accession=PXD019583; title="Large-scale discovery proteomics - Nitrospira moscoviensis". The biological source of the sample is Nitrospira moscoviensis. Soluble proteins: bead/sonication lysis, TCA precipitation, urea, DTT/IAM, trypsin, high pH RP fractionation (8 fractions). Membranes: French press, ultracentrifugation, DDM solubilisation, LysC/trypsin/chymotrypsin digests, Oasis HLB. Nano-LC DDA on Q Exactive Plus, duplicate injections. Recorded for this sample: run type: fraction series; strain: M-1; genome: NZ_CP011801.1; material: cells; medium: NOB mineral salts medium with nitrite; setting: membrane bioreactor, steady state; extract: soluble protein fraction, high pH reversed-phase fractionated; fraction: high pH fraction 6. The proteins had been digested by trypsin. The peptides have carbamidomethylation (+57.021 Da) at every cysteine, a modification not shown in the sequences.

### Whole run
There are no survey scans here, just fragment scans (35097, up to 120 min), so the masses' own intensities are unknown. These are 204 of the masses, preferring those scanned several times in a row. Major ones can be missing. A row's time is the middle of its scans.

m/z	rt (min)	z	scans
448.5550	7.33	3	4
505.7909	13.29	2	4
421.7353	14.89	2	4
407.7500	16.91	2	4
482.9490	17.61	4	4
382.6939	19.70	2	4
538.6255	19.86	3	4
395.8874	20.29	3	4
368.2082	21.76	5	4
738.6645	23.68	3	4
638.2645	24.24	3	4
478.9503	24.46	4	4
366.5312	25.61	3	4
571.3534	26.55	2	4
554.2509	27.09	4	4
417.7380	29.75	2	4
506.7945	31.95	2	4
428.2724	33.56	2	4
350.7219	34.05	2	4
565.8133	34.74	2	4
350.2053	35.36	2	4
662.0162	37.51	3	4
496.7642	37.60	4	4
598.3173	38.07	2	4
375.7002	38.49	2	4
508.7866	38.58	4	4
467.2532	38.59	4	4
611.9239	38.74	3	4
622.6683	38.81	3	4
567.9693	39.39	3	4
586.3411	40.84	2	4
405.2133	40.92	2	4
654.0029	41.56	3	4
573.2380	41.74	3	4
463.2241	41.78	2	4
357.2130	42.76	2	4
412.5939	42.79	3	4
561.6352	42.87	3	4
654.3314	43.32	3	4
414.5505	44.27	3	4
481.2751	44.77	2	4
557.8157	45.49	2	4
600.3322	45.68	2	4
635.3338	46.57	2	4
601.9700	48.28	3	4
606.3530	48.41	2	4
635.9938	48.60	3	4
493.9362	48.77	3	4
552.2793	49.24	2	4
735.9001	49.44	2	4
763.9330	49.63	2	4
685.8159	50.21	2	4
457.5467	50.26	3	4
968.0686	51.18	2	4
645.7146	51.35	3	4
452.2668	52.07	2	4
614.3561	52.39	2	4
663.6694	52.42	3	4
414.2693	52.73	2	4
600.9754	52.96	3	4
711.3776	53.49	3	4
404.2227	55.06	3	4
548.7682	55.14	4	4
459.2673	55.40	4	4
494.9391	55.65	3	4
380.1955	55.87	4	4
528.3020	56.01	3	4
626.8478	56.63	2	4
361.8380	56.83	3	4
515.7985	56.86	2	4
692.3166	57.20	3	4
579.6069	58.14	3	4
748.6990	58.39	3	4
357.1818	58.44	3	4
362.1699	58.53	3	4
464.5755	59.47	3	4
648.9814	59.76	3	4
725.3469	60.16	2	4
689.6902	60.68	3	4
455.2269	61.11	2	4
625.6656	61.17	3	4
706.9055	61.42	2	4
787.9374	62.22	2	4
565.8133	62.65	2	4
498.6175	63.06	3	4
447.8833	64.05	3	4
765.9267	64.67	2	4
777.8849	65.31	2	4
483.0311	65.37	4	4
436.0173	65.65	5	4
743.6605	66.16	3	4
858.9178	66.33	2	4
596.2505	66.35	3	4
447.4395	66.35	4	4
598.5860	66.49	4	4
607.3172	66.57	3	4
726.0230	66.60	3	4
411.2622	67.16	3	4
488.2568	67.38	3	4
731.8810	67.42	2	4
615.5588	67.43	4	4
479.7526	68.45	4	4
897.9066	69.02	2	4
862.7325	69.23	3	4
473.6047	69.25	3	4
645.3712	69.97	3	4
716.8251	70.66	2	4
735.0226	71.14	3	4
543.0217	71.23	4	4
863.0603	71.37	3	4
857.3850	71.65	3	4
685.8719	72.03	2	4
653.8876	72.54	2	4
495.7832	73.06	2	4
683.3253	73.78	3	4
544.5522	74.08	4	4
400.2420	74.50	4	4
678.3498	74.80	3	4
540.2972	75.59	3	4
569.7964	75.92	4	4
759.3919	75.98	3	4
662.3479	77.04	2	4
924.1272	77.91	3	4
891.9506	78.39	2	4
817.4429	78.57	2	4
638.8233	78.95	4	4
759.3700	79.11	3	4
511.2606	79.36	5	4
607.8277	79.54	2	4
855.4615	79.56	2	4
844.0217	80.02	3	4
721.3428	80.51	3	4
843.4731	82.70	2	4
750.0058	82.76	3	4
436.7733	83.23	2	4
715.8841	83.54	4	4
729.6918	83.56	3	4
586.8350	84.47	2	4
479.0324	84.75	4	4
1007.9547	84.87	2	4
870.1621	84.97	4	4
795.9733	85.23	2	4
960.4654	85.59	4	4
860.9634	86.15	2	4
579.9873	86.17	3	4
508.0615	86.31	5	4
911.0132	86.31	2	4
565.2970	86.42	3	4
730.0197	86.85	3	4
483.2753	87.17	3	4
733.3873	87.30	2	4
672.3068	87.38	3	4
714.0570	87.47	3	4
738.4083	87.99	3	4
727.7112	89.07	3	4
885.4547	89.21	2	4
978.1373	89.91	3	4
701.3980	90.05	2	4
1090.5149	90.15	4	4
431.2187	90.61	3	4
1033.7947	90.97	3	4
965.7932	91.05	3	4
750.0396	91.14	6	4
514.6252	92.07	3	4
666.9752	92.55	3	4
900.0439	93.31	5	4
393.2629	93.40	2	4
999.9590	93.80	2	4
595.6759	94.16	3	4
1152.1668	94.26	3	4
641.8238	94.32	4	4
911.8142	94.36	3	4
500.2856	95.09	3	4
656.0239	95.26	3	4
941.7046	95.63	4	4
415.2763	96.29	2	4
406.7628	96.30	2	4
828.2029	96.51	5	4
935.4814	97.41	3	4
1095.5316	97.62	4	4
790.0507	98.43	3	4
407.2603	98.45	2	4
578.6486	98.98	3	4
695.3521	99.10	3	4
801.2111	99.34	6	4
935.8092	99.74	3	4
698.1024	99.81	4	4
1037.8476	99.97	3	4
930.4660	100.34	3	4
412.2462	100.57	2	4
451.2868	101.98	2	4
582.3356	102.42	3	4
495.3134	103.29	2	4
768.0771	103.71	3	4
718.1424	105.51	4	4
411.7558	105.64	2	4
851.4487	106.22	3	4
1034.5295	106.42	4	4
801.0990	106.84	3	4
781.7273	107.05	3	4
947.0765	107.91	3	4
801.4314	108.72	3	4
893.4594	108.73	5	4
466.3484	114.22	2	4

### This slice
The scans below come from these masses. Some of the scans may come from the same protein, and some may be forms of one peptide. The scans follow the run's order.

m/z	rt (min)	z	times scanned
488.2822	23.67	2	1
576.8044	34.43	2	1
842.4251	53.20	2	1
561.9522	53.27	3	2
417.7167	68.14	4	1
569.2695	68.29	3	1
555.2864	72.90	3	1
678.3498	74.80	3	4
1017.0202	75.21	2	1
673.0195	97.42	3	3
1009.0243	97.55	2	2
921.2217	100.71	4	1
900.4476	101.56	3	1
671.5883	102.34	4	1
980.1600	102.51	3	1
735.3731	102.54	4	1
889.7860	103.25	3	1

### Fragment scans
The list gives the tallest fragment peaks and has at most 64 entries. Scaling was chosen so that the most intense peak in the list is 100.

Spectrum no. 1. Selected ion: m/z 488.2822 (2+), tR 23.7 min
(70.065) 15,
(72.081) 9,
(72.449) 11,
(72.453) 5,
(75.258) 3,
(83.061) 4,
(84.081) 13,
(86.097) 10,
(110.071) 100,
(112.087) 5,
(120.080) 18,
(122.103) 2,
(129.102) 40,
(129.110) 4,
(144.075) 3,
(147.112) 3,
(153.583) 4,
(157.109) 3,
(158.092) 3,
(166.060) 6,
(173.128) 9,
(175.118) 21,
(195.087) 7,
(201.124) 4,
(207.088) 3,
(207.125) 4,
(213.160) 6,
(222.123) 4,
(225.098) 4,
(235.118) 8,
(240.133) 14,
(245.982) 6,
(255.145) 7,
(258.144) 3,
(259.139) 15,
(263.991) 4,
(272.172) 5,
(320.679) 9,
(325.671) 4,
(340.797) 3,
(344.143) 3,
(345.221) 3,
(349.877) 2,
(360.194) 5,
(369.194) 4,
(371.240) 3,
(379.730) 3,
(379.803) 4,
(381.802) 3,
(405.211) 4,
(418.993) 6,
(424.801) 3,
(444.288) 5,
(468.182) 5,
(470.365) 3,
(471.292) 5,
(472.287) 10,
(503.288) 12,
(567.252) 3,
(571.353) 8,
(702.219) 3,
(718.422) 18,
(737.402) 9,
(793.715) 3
Identified fragments:
- 175.118: y1
- 272.172: y2
- 371.240: y3
- 472.287: y4
- 571.353: y5
- 718.422: y6
- 258.144: b2
- 405.211: b3
- 157.109: y1-H2O
- 158.092: y1-NH3
- 255.145: y2-NH3
- 240.133: b2-H2O
- 70.065: immonium P
- 72.081: immonium V
- 84.081: immonium K-NH3
- 112.087: immonium R-NH3
- 120.080: immonium F
Putative peptide: EKFVTVPR
Probability correct: 99%
Lower-ranked matches: none close

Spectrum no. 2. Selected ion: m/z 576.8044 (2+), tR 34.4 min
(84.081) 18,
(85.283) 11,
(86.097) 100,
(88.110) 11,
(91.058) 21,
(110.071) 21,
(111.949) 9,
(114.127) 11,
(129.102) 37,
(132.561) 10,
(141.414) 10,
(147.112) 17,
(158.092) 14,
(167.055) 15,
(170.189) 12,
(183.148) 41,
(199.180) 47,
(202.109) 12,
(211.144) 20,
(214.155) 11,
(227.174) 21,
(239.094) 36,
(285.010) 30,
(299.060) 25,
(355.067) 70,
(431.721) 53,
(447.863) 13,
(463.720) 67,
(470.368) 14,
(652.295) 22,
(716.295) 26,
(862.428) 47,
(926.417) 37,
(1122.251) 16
Identified fragments:
- 147.112: y1
- 129.102: y1-H2O
- 84.081: immonium K-NH3
- 86.097: immonium L/I
Putative peptide: KYQELMNVK
Probability correct: 40%
Lower-ranked matches: none close

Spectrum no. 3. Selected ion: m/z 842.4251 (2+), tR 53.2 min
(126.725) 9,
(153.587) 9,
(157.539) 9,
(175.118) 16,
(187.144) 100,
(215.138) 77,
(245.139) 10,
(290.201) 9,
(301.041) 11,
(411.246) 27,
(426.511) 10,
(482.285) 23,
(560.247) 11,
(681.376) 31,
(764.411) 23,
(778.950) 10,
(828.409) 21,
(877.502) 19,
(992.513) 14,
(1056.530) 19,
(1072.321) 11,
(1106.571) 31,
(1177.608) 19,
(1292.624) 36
Identified fragments:
- 175.118: y1
- 411.246: y3
- 482.285: y4
- 681.376: y6
- 828.409: y7
- 1056.530: y9
- 215.138: b2
- 764.411: y7-CH4SO
- 877.502: y8-CH4SO
- 1106.571: y10-CH4SO
- 1177.608: y11-CH4SO
- 1292.624: y12-CH4SO
- 187.144: a2
Putative peptide: TLLDANDLM(+15.99)AQAHVR
Probability correct: 99%
Lower-ranked matches: none close

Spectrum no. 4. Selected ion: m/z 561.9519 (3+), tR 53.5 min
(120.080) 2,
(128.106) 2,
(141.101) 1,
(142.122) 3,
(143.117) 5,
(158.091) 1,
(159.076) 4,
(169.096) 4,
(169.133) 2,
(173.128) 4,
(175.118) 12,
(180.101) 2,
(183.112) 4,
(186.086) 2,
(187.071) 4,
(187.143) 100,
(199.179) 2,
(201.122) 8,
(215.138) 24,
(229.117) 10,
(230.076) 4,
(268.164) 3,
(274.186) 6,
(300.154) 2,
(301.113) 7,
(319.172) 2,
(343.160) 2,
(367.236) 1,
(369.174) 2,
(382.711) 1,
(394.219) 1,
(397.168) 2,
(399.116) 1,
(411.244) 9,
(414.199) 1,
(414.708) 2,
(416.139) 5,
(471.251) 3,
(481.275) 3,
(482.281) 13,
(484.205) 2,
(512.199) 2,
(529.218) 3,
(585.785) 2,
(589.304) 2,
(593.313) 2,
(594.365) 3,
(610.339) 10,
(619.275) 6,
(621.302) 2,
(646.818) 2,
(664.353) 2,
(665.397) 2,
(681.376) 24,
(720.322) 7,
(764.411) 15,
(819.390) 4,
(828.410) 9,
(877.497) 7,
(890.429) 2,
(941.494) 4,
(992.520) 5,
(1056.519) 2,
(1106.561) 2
Same neutral mass as scan 3, in a different charge state and at about the same time. The peaks in common include that scan's b2, y1, y3, y4, y6, y7 and y9.
Identified fragments:
- 175.118: y1
- 274.186: y2
- 411.244: y3
- 482.281: y4
- 610.339: y5
- 681.376: y6
- 828.410: y7
- 414.708: y7++
- 941.494: y8
- 471.251: y8++
- 1056.519: y9
- 585.785: y10++
- 621.302: y11++
- 215.138: b2
- 158.091: y1-NH3
- 394.219: y3-NH3
- 593.313: y5-NH3
- 664.353: y6-NH3
- 764.411: y7-CH4SO
- 382.711: y7-CH4SO++
- 877.497: y8-CH4SO
- 992.520: y9-CH4SO
- 1106.561: y10-CH4SO
- 589.304: y11-CH4SO++
- 187.143: a2
- 159.076: int DA-CO
- 186.086: int AN
- 187.071: int DA
- 229.117: int LD
- 230.076: int ND
- 300.154: int LDA
- 301.113: int DAN
- 343.160: int NDL
- 414.199: int LDAN
- 416.139: int DAND
Putative peptide: TLLDANDLM(+15.99)AQAHVR
Probability correct: 99%
Lower-ranked matches: none close
Another precursor seems to contribute: VTPAVVNIAVTGGGEGSR (3+), giving b2 201.122, y3 319.172, y7 619.275, y8 720.322, y9 819.390, y10 890.429

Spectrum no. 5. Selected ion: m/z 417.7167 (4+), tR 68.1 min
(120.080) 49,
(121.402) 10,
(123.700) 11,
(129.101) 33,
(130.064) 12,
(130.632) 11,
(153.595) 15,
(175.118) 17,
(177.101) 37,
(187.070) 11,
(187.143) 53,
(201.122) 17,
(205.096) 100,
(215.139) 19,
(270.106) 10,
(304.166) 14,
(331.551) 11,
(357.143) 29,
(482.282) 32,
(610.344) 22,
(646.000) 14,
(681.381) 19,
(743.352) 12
Against scan 4, this peptide measures about 16.00 Da lighter. Shared peaks include that scan's b2, y1, y4, y5 and y6.
Identified fragments:
- 175.118: y1
- 482.282: y4
- 610.344: y5
- 681.381: y6
- 215.139: b2
- 743.352: b7
- 187.143: a2
Putative peptide: TLLDANDLMAQAHVR
Probability correct: 90%
Lower-ranked matches: none close

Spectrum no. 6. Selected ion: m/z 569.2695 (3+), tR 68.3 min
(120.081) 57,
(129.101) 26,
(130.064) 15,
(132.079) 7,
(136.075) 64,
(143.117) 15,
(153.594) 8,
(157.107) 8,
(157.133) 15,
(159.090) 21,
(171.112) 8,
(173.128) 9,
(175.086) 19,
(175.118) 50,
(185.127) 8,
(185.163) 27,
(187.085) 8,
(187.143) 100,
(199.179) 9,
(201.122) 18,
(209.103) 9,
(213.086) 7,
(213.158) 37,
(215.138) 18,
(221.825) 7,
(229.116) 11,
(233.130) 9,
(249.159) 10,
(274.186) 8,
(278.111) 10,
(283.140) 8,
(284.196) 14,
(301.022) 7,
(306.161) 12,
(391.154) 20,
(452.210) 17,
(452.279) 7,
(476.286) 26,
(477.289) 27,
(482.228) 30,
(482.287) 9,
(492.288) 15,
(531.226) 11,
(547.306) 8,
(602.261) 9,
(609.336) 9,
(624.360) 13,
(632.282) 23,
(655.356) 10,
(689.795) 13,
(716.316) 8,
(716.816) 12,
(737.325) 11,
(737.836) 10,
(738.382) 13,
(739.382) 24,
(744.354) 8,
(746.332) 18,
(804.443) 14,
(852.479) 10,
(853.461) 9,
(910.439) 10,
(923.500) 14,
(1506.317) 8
Identified fragments:
- 175.118: y1
- 274.186: y2
- 482.287: y4
- 632.282: y11++
- 689.795: y12++
- 746.332: y13++
- 215.138: b2
- 716.816: b13++
- 157.107: y1-H2O
- 233.130: y4-NH3++
- 531.226: y9-NH3++
- 737.325: y13-H2O++
- 737.836: y13-NH3++
- 187.143: a2
Putative peptide: TLLDANDLMAQAHVR plus a calcium ion in place of two protons (+37.947 Da), site not determined
Probability correct: 40%
Lower-ranked matches: none close

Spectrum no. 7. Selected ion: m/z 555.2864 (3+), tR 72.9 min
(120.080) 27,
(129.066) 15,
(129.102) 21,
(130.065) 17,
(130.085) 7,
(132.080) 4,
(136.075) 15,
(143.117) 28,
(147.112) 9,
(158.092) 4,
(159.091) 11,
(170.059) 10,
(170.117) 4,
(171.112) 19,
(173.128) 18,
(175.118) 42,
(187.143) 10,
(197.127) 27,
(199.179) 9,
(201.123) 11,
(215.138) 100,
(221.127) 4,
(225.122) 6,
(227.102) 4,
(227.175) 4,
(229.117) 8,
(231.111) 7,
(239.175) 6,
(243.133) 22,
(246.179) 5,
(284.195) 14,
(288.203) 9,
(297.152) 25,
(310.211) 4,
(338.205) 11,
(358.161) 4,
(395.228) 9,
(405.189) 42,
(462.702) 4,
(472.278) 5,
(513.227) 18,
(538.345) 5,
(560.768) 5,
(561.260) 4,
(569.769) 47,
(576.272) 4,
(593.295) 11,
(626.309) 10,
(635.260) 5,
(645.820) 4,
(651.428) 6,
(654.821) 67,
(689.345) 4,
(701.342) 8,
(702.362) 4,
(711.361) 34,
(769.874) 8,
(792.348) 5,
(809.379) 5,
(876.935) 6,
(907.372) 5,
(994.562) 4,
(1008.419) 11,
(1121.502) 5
Identified fragments:
- 175.118: y1
- 593.295: y4
- 297.152: y4++
- 809.379: y6
- 405.189: y6++
- 462.702: y7++
- 513.227: y8++
- 569.769: y9++
- 626.309: y10++
- 654.821: y11++
- 711.361: y12++
- 243.133: b2
- 158.092: y1-NH3
- 576.272: y4-NH3
- 792.348: y6-NH3
- 907.372: y7-NH3
- 1008.419: y8-NH3
- 1121.502: y9-NH3
- 560.768: y9-H2O++
- 561.260: y9-NH3++
- 645.820: y11-H2O++
- 702.362: y12-H2O++
- 225.122: b2-H2O
- 338.205: b3-H2O
- 395.228: b4-H2O
- 215.138: a2
- 143.117: int IG-CO
- 171.112: int IG
- 199.179: int II-CO
- 227.175: int II
- 284.195: int IIG
Putative peptide: EIIGILTDTDMMRR
Probability correct: 99%
Lower-ranked matches: none close

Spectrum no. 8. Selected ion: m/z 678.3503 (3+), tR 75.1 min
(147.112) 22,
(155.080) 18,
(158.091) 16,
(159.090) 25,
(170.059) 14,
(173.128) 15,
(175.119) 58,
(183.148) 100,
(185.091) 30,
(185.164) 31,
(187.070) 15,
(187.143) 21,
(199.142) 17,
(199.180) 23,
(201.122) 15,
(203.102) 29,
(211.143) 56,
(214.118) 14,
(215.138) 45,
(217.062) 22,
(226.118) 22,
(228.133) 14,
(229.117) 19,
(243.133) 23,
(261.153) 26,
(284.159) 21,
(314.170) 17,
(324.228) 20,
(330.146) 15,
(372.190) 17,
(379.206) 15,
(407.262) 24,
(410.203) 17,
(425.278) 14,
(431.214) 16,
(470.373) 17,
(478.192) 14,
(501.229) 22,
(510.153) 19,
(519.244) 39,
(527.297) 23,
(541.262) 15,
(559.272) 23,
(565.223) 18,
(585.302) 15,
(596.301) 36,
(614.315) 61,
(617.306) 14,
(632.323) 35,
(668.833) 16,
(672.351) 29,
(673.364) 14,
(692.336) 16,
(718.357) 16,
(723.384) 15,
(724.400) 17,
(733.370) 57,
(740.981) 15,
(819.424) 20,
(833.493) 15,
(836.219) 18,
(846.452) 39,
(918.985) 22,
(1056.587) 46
Identified fragments:
- 147.112: y1
- 261.153: y2
- 519.244: y4
- 632.323: y5
- 733.370: y6
- 846.452: y7
- 1056.587: y9
- 203.102: b2
- 431.214: b4
- 559.272: b5
- 672.351: b6
- 372.190: y3-H2O
- 501.229: y4-H2O
- 614.315: y5-H2O
- 185.091: b2-H2O
- 284.159: b3-H2O
- 541.262: b5-H2O
- 324.228: int PIL
Putative peptide: TTVEQIM(+15.99)SAPILTIEENK
Probability correct: 99%
Lower-ranked matches: none close

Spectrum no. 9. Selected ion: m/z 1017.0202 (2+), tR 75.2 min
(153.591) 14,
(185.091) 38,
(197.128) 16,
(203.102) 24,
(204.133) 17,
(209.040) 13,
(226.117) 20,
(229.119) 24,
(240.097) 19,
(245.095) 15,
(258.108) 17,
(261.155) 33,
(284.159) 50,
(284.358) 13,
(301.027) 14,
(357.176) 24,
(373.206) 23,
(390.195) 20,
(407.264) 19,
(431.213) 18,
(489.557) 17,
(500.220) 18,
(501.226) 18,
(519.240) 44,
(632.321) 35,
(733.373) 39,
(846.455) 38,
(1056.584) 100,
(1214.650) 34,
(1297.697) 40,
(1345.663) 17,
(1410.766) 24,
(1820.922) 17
The same neutral mass as scan 8, in a different charge state and at about the same time. Recurring here: that scan's b2, b4, y2, y4, y5, y6, y7 and y9.
Identified fragments:
- 261.155: y2
- 390.195: y3
- 519.240: y4
- 632.321: y5
- 733.373: y6
- 846.455: y7
- 1056.584: y9
- 1214.650: y11
- 203.102: b2
- 431.213: b4
- 501.226: y4-H2O
- 1297.697: y12-CH4SO
- 185.091: b2-H2O
- 284.159: b3-H2O
- 229.119: int VE
- 240.097: int EQ-H2O
- 258.108: int EQ
- 357.176: int VEQ
Putative peptide: TTVEQIM(+15.99)SAPILTIEENK
Probability correct: 99%
Lower-ranked matches: none close

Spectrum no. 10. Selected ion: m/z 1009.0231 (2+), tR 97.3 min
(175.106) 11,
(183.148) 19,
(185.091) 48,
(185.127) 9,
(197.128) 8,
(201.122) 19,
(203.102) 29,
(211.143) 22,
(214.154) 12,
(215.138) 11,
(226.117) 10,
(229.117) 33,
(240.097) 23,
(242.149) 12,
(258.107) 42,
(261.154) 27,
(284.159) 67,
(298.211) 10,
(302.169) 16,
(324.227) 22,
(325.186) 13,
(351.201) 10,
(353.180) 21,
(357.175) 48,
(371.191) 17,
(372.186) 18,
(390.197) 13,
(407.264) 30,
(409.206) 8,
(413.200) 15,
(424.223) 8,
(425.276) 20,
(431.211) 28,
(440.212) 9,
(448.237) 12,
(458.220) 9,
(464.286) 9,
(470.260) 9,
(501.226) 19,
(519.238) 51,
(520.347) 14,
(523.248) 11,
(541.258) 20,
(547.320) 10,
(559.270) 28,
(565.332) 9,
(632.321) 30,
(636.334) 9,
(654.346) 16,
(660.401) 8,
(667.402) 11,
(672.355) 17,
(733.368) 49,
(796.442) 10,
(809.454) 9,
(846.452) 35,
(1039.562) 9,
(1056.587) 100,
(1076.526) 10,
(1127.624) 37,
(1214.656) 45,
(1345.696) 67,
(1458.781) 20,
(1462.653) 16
Against scan 9, the neutral mass is about 15.99 Da lighter. The peaks in common include that scan's y2, y3, y4, y5, y6, y7, y9 and y11.
Identified fragments:
- 261.154: y2
- 390.197: y3
- 519.238: y4
- 632.321: y5
- 733.368: y6
- 846.452: y7
- 1056.587: y9
- 1127.624: y10
- 1214.656: y11
- 1345.696: y12
- 1458.781: y13
- 203.102: b2
- 302.169: b3
- 431.211: b4
- 559.270: b5
- 672.355: b6
- 372.186: y3-H2O
- 501.226: y4-H2O
- 1039.562: y9-NH3
- 185.091: b2-H2O
- 284.159: b3-H2O
- 413.200: b4-H2O
- 541.258: b5-H2O
- 654.346: b6-H2O
- 175.106: a2
- 183.148: int PI-CO
- 197.128: int LT-H2O
- 201.122: int TV
- 211.143: int PI
- 214.154: int QI-CO
- 215.138: int LT
- 229.117: int VE
- 240.097: int EQ-H2O
- 242.149: int QI
- 258.107: int EQ
- 324.227: int PIL
- 353.180: int EQI-H2O
- 357.175: int VEQ
- 371.191: int EQI
- 425.276: int PILT
- 458.220: int TVEQ
- 470.260: int VEQI
- 667.402: int PILTIE
Putative peptide: TTVEQIMSAPILTIEENK
Probability correct: 99%
Lower-ranked matches: none close

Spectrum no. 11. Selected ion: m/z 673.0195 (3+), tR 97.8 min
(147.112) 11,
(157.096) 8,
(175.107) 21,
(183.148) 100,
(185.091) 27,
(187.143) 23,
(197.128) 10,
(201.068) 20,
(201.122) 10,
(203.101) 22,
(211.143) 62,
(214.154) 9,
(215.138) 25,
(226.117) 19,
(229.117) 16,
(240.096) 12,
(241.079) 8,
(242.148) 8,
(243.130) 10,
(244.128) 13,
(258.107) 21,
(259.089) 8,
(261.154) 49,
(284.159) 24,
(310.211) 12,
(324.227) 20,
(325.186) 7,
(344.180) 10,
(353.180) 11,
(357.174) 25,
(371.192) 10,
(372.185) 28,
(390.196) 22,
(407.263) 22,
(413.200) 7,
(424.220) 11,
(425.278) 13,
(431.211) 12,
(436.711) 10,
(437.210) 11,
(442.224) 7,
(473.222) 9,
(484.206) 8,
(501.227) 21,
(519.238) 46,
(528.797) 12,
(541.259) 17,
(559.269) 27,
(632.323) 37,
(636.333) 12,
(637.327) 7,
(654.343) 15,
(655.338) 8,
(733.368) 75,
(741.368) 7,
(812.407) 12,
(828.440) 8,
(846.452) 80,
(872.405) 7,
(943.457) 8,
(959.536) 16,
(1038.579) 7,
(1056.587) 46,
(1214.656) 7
The same neutral mass as scan 10, at another charge. Shared peaks include scan 10's y2, y3, y4, y5, y6, y7, y9 and y11.
Identified fragments:
- 147.112: y1
- 261.154: y2
- 390.196: y3
- 519.238: y4
- 632.323: y5
- 733.368: y6
- 846.452: y7
- 959.536: y8
- 1056.587: y9
- 528.797: y9++
- 1214.656: y11
- 203.101: b2
- 431.211: b4
- 559.269: b5
- 244.128: y2-NH3
- 372.185: y3-H2O
- 501.227: y4-H2O
- 828.440: y7-H2O
- 1038.579: y9-H2O
- 185.091: b2-H2O
- 284.159: b3-H2O
- 413.200: b4-H2O
- 541.259: b5-H2O
- 654.343: b6-H2O
- 872.405: b8-H2O
- 943.457: b9-H2O
- 175.107: a2
- 183.148: int PI-CO
- 187.143: int LT-CO
- 197.128: int LT-H2O
- 201.122: int TV
- 211.143: int PI
- 214.154: int QI-CO
- 215.138: int LT
- 229.117: int VE
- 240.096: int EQ-H2O
- 241.079: int EE-H2O
- 242.148: int QI
- 258.107: int EQ
- 259.089: int EE
- 324.227: int PIL
- 344.180: int TIE
- 353.180: int EQI-H2O
- 357.174: int VEQ
- 371.192: int EQI
- 473.222: int TIEE
Putative peptide: TTVEQIMSAPILTIEENK
Probability correct: 99%
Lower-ranked matches: none close

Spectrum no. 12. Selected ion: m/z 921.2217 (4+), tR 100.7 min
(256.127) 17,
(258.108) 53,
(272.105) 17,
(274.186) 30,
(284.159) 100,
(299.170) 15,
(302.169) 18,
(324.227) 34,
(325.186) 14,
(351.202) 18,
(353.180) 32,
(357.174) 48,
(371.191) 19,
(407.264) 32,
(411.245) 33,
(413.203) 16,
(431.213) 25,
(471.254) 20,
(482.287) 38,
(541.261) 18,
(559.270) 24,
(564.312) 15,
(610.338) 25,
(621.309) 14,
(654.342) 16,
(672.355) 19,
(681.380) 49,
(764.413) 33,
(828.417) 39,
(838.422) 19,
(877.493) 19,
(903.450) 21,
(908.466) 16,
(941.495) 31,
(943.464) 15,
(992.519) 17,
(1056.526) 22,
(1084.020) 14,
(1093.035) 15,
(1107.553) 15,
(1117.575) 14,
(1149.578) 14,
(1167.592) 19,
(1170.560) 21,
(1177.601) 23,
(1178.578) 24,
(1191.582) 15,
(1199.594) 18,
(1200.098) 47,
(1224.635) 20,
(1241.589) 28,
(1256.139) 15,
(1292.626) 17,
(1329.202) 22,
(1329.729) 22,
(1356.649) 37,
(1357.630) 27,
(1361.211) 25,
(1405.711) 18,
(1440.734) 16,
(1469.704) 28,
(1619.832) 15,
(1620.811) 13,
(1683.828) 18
Compared with scan 8, this peptide measures about 1648.83 Da heavier. Recurring here: that scan's b4, b5 and b6.
Identified fragments:
- 274.186: y2
- 411.245: y3
- 482.287: y4
- 610.338: y5
- 681.380: y6
- 828.417: y7
- 941.495: y8
- 471.254: y8++
- 1056.526: y9
- 1170.560: y10
- 1241.589: y11
- 621.309: y11++
- 1356.649: y12
- 1469.704: y13
- 1683.828: y15
- 1199.594: y21++
- 1256.139: y22++
- 1361.211: y24++
- 302.169: b3
- 431.213: b4
- 559.270: b5
- 672.355: b6
- 764.413: y7-CH4SO
- 877.493: y8-CH4SO
- 992.519: y9-CH4SO
- 1177.601: y11-CH4SO
- 1292.626: y12-CH4SO
- 1405.711: y13-CH4SO
- 1084.020: y19-NH3++
- 284.159: b3-H2O
- 413.203: b4-H2O
- 541.261: b5-H2O
- 654.342: b6-H2O
- 943.464: b9-H2O
- 256.127: int SAP
- 258.108: int EQ
- 324.227: int PIL
- 353.180: int EQI-H2O
- 357.174: int VEQ
- 371.191: int EQI
- 1200.098: y21++ M+1
Putative peptide: TTVEQIMSAPILTIEENKTLLDANDLM(+15.99)AQAHVR
Probability correct: 99%
Lower-ranked matches: none close

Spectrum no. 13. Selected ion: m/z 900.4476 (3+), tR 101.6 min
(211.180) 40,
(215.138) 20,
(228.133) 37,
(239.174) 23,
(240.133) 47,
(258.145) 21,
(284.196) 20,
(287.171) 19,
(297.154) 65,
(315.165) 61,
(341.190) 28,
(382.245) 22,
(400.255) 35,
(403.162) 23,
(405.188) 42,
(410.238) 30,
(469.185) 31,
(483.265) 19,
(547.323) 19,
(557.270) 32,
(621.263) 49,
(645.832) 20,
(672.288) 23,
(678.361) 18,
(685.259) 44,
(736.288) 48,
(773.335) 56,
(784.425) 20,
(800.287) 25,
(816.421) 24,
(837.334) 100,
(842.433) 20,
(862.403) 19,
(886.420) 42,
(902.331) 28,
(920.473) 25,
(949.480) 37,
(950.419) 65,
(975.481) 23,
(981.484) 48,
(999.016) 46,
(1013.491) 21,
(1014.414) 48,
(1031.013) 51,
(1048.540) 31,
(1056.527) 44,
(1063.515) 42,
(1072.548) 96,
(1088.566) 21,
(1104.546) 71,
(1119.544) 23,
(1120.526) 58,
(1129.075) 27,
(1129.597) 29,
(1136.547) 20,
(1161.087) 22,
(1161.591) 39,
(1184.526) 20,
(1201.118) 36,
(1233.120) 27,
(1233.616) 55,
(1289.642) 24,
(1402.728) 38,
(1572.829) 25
Identified fragments:
- 469.185: y3
- 685.259: y5
- 800.287: y6
- 1014.414: y8
- 1184.526: y10
- 1136.547: y19++
- 228.133: b3
- 315.165: b4
- 1289.642: b12
- 1402.728: b13
- 1572.829: b15
- 405.188: y3-CH4SO
- 621.263: y5-CH4SO
- 736.288: y6-CH4SO
- 837.334: y7-CH4SO
- 950.419: y8-CH4SO
- 1120.526: y10-CH4SO
- 1233.616: y11-CH4SO
- 1104.546: y19-CH4SO++
- 297.154: b4-H2O
- 410.238: b5-H2O
- 287.171: a4
- 240.133: int IGS-H2O
- 258.145: int IGS
- 284.196: int IIG
Putative peptide: GIGSLFVTNDREIIGILTDTDM(+15.99)M(+15.99)R
Probability correct: 99%
Lower-ranked matches: none close

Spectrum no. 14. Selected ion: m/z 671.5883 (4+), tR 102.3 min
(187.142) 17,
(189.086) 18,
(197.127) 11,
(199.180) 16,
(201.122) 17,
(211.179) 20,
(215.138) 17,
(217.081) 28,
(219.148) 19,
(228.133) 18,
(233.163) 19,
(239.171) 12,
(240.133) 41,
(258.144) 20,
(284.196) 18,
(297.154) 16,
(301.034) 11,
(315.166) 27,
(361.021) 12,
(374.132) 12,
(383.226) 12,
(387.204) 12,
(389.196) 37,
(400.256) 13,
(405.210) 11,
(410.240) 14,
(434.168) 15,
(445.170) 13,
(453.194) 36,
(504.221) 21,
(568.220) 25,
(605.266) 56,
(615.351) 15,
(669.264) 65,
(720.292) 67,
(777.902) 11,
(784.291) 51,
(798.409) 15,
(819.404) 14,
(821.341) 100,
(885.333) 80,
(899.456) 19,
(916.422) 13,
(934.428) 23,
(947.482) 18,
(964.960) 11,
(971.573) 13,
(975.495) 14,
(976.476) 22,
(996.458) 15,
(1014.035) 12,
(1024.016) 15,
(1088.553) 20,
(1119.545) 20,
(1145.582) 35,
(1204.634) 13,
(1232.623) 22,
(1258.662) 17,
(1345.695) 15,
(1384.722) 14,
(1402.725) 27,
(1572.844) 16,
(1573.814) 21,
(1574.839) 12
Identified fragments:
- 453.194: y3
- 568.220: y4
- 669.264: y5
- 784.291: y6
- 885.333: y7
- 819.404: y21+++
- 228.133: b3
- 315.166: b4
- 1402.725: b13
- 1572.844: b15
- 389.196: y3-CH4SO
- 504.221: y4-CH4SO
- 605.266: y5-CH4SO
- 720.292: y6-CH4SO
- 821.341: y7-CH4SO
- 434.168: y7-H2O++
- 934.428: y8-CH4SO
- 1119.545: y19-H2O++
- 297.154: b4-H2O
- 410.240: b5-H2O
- 1384.722: b13-H2O
- 777.902: b15-H2O++
- 240.133: int IGS-H2O
- 258.144: int IGS
- 284.196: int IIG
- 405.210: int GSLF
Putative peptide: GIGSLFVTNDREIIGILTDTDMM(+15.99)R
Probability correct: 50%
Lower-ranked matches: GIGSLFVTNDREIIGILTDTDM(+15.99)MR (40%)

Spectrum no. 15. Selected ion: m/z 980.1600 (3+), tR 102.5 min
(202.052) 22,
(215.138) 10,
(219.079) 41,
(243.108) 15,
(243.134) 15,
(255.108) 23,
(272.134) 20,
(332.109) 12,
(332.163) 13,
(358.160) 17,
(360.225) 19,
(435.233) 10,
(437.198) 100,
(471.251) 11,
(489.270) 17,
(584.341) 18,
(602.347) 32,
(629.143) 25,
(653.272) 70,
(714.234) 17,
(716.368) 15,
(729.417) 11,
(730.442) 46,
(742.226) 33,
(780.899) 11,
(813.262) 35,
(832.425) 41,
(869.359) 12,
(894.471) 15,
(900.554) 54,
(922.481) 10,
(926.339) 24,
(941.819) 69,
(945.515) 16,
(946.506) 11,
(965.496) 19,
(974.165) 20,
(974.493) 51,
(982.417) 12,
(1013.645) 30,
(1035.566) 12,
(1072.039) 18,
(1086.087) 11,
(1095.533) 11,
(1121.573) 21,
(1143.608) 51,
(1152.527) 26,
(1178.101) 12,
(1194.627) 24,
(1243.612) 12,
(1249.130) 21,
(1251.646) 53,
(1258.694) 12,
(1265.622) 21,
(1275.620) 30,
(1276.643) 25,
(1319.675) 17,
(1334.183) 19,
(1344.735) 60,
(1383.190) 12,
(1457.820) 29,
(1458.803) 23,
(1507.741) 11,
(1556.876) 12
Identified fragments:
- 437.198: y3
- 653.272: y5
- 869.359: y7
- 982.417: y8
- 1095.533: y9
- 1152.527: y10
- 1265.622: y11
- 1507.741: y13
- 832.425: y14++
- 1249.130: y22++
- 1334.183: y24++
- 941.819: y25+++
- 272.134: b2
- 945.515: b9
- 1275.620: b12
- 716.368: b13++
- 780.899: b14++
- 922.481: b17++
- 1035.566: b19++
- 1086.087: b20++
- 1143.608: b21++
- 1251.646: b23++
- 255.108: b2-NH3
- 974.165: precursor-H2O+++
- 974.493: precursor-NH3+++
- 215.138: int LT
- 243.134: int EI
- 332.109: int DTD
- 360.225: int LFV
Putative peptide: DRGIGSLFVTNDREIIGILTDTDMMR
Probability correct: 99%
Lower-ranked matches: none close

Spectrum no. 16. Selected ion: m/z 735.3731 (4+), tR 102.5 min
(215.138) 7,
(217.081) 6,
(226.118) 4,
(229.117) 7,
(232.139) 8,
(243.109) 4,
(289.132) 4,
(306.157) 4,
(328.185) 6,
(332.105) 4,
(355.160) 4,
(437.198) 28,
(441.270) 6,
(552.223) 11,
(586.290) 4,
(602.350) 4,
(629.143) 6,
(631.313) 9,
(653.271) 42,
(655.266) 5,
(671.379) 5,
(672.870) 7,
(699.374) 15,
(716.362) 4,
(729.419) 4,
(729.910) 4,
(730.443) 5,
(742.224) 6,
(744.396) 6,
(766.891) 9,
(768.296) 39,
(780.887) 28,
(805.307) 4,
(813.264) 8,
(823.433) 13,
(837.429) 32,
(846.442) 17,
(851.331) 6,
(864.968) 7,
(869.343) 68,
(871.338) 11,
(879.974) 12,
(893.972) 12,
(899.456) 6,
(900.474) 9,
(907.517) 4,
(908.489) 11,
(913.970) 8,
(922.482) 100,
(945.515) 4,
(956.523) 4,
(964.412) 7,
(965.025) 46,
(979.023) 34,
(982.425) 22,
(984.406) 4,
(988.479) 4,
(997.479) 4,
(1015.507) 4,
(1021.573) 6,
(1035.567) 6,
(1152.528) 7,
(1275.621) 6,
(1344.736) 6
Same neutral mass as scan 15, in a different charge state and at about the same time. Shared peaks include scan 15's b14++, b17++, b19++, y3, y5, y7, y8 and y10.
Identified fragments:
- 306.157: y2
- 437.198: y3
- 552.223: y4
- 653.271: y5
- 768.296: y6
- 869.343: y7
- 982.425: y8
- 1152.528: y10
- 997.479: y17++
- 586.290: b6
- 699.374: b7
- 846.442: b8
- 945.515: b9
- 1275.621: b12
- 716.362: b13++
- 780.887: b14++
- 837.429: b15++
- 893.972: b16++
- 922.482: b17++
- 979.023: b18++
- 1035.567: b19++
- 289.132: y2-NH3
- 851.331: y7-H2O
- 964.412: y8-H2O
- 988.479: y17-H2O++
- 913.970: b17-NH3++
- 671.379: a7
- 215.138: int LT
- 217.081: int TD
- 332.105: int DTD
Putative peptide: DRGIGSLFVTNDREIIGILTDTDMMR
Probability correct: 99%
Lower-ranked matches: none close

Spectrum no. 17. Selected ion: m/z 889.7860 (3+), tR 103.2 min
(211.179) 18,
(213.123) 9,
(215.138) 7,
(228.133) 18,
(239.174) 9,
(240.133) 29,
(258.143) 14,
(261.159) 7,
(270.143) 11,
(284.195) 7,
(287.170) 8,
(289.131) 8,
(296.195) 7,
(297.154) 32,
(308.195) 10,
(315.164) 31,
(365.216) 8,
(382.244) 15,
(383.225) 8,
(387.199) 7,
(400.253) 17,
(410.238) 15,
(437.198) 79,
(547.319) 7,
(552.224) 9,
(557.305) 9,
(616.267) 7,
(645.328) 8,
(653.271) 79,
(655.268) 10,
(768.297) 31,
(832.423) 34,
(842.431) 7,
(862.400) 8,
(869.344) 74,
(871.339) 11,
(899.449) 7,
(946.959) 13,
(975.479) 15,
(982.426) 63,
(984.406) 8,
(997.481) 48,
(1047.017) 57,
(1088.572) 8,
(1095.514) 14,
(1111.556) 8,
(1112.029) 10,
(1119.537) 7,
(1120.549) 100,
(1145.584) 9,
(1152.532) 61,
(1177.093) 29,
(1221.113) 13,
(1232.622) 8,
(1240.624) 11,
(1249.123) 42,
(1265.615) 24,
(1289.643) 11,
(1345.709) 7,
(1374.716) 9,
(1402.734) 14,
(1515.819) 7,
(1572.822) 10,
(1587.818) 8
Compared with scan 13, this peptide measures about 31.98 Da lighter. The peaks in common include that scan's b3, b4, b12, b13 and b15. Moved by the same mass: scan 13's y3 to 437.198, y5 to 653.271, y6 to 768.297, y8 to 982.426, y10 to 1152.532.
Identified fragments:
- 437.198: y3
- 552.224: y4
- 653.271: y5
- 768.297: y6
- 869.344: y7
- 982.426: y8
- 1095.514: y9
- 1152.532: y10
- 1265.615: y11
- 832.423: y14++
- 946.959: y16++
- 997.481: y17++
- 1047.017: y18++
- 1120.549: y19++
- 1177.093: y20++
- 1249.123: y22++
- 228.133: b3
- 315.164: b4
- 1289.643: b12
- 645.328: b12++
- 1402.734: b13
- 1515.819: b14
- 1572.822: b15
- 289.131: y2-NH3
- 1112.029: y19-NH3++
- 297.154: b4-H2O
- 410.238: b5-H2O
- 557.305: b6-H2O
- 287.170: a4
- 215.138: int LT
- 240.133: int IGS-H2O
- 258.143: int IGS
- 261.159: int LF
- 284.195: int IIG
Putative peptide: GIGSLFVTNDREIIGILTDTDMMR
Probability correct: 99%
Lower-ranked matches: none close

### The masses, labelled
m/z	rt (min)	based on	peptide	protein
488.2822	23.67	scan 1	EKFVTVPR	CBS domain-containing protein (A0A0K2GB69)
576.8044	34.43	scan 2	KYQELMNVK (only a guess)	-
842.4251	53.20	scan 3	TLLDANDLM(+15.99)AQAHVR	CBS domain-containing protein (A0A0K2GB69)
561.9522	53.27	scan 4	TLLDANDLM(+15.99)AQAHVR	CBS domain-containing protein (A0A0K2GB69)
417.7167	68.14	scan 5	TLLDANDLMAQAHVR	CBS domain-containing protein (A0A0K2GB69)
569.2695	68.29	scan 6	TLLDANDLMAQAHVR, carrying a calcium ion in place of two protons (+37.947 Da) at an undetermined site (only a guess)	CBS domain-containing protein (A0A0K2GB69), if the peptide is right
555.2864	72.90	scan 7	EIIGILTDTDMMRR	CBS domain-containing protein (A0A0K2GB69)
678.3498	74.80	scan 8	TTVEQIM(+15.99)SAPILTIEENK	CBS domain-containing protein (A0A0K2GB69)
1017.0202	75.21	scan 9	TTVEQIM(+15.99)SAPILTIEENK	CBS domain-containing protein (A0A0K2GB69)
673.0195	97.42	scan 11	TTVEQIMSAPILTIEENK	CBS domain-containing protein (A0A0K2GB69)
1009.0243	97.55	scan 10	TTVEQIMSAPILTIEENK	CBS domain-containing protein (A0A0K2GB69)
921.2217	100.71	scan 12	TTVEQIMSAPILTIEENKTLLDANDLM(+15.99)AQAHVR	CBS domain-containing protein (A0A0K2GB69)
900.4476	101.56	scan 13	GIGSLFVTNDREIIGILTDTDM(+15.99)M(+15.99)R	CBS domain-containing protein (A0A0K2GB69)
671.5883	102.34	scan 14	GIGSLFVTNDREIIGILTDTDMM(+15.99)R (site uncertain)	CBS domain-containing protein (A0A0K2GB69)
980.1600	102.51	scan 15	DRGIGSLFVTNDREIIGILTDTDMMR	CBS domain-containing protein (A0A0K2GB69)
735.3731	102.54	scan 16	DRGIGSLFVTNDREIIGILTDTDMMR	CBS domain-containing protein (A0A0K2GB69)
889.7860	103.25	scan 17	GIGSLFVTNDREIIGILTDTDMMR	CBS domain-containing protein (A0A0K2GB69)

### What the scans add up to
- Scans 1, 3, 4, 5, 7, 8, 9, 10, 11, 12, 13, 14, 15, 16 and 17: 7 peptides of CBS domain-containing protein (NITMOv2_1775, A0A0K2GB69). These scans cover residues 12-19, 32-58 and 69-101 of its 130 residues. Scan 6 may belong here too.